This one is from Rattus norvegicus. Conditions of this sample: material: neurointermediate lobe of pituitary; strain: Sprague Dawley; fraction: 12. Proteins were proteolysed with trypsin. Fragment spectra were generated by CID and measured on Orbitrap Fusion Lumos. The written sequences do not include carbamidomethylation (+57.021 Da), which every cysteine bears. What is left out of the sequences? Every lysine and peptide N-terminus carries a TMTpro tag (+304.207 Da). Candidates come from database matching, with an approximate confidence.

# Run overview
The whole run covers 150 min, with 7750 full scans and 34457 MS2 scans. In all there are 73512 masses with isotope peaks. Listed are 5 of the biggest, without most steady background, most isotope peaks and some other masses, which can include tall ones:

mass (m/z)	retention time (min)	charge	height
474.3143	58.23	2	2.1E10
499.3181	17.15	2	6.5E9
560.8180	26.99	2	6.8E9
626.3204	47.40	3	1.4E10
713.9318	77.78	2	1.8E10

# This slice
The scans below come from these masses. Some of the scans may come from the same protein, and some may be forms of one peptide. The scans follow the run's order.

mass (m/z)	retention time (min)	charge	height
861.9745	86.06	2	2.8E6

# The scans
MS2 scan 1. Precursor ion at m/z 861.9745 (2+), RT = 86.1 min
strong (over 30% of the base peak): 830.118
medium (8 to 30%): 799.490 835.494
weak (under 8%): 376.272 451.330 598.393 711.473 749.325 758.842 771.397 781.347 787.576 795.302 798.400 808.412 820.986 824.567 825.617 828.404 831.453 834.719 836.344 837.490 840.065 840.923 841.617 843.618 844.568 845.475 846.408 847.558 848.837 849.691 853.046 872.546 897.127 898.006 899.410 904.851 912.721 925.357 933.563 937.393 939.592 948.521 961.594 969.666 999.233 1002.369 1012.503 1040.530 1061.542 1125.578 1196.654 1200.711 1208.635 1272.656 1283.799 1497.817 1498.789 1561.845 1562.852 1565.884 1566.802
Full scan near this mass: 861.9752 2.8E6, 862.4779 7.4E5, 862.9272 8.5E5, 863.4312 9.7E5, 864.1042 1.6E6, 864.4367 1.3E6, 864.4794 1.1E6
Assignment: AM(+15.99)CTDILFK
P(correct): 90%
From: 1-phosphatidylinositol 4,5-bisphosphate phosphodiesterase beta-4 (Plcb4, Q9QW07)
Fragment assignments:
- b_1, 376.272
- y_1, 451.330
- y_2, 598.393
- y_3, 711.473
- y_4, 824.567
- b_5, 899.410
- y_5, 939.592
- b_6, 1012.503
- b_7, 1125.578
- y_7, 1200.711
- b_8-CH4SO, 1208.635
- b_8, 1272.656

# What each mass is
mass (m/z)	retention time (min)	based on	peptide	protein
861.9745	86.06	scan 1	AM(+15.99)CTDILFK	Plcb4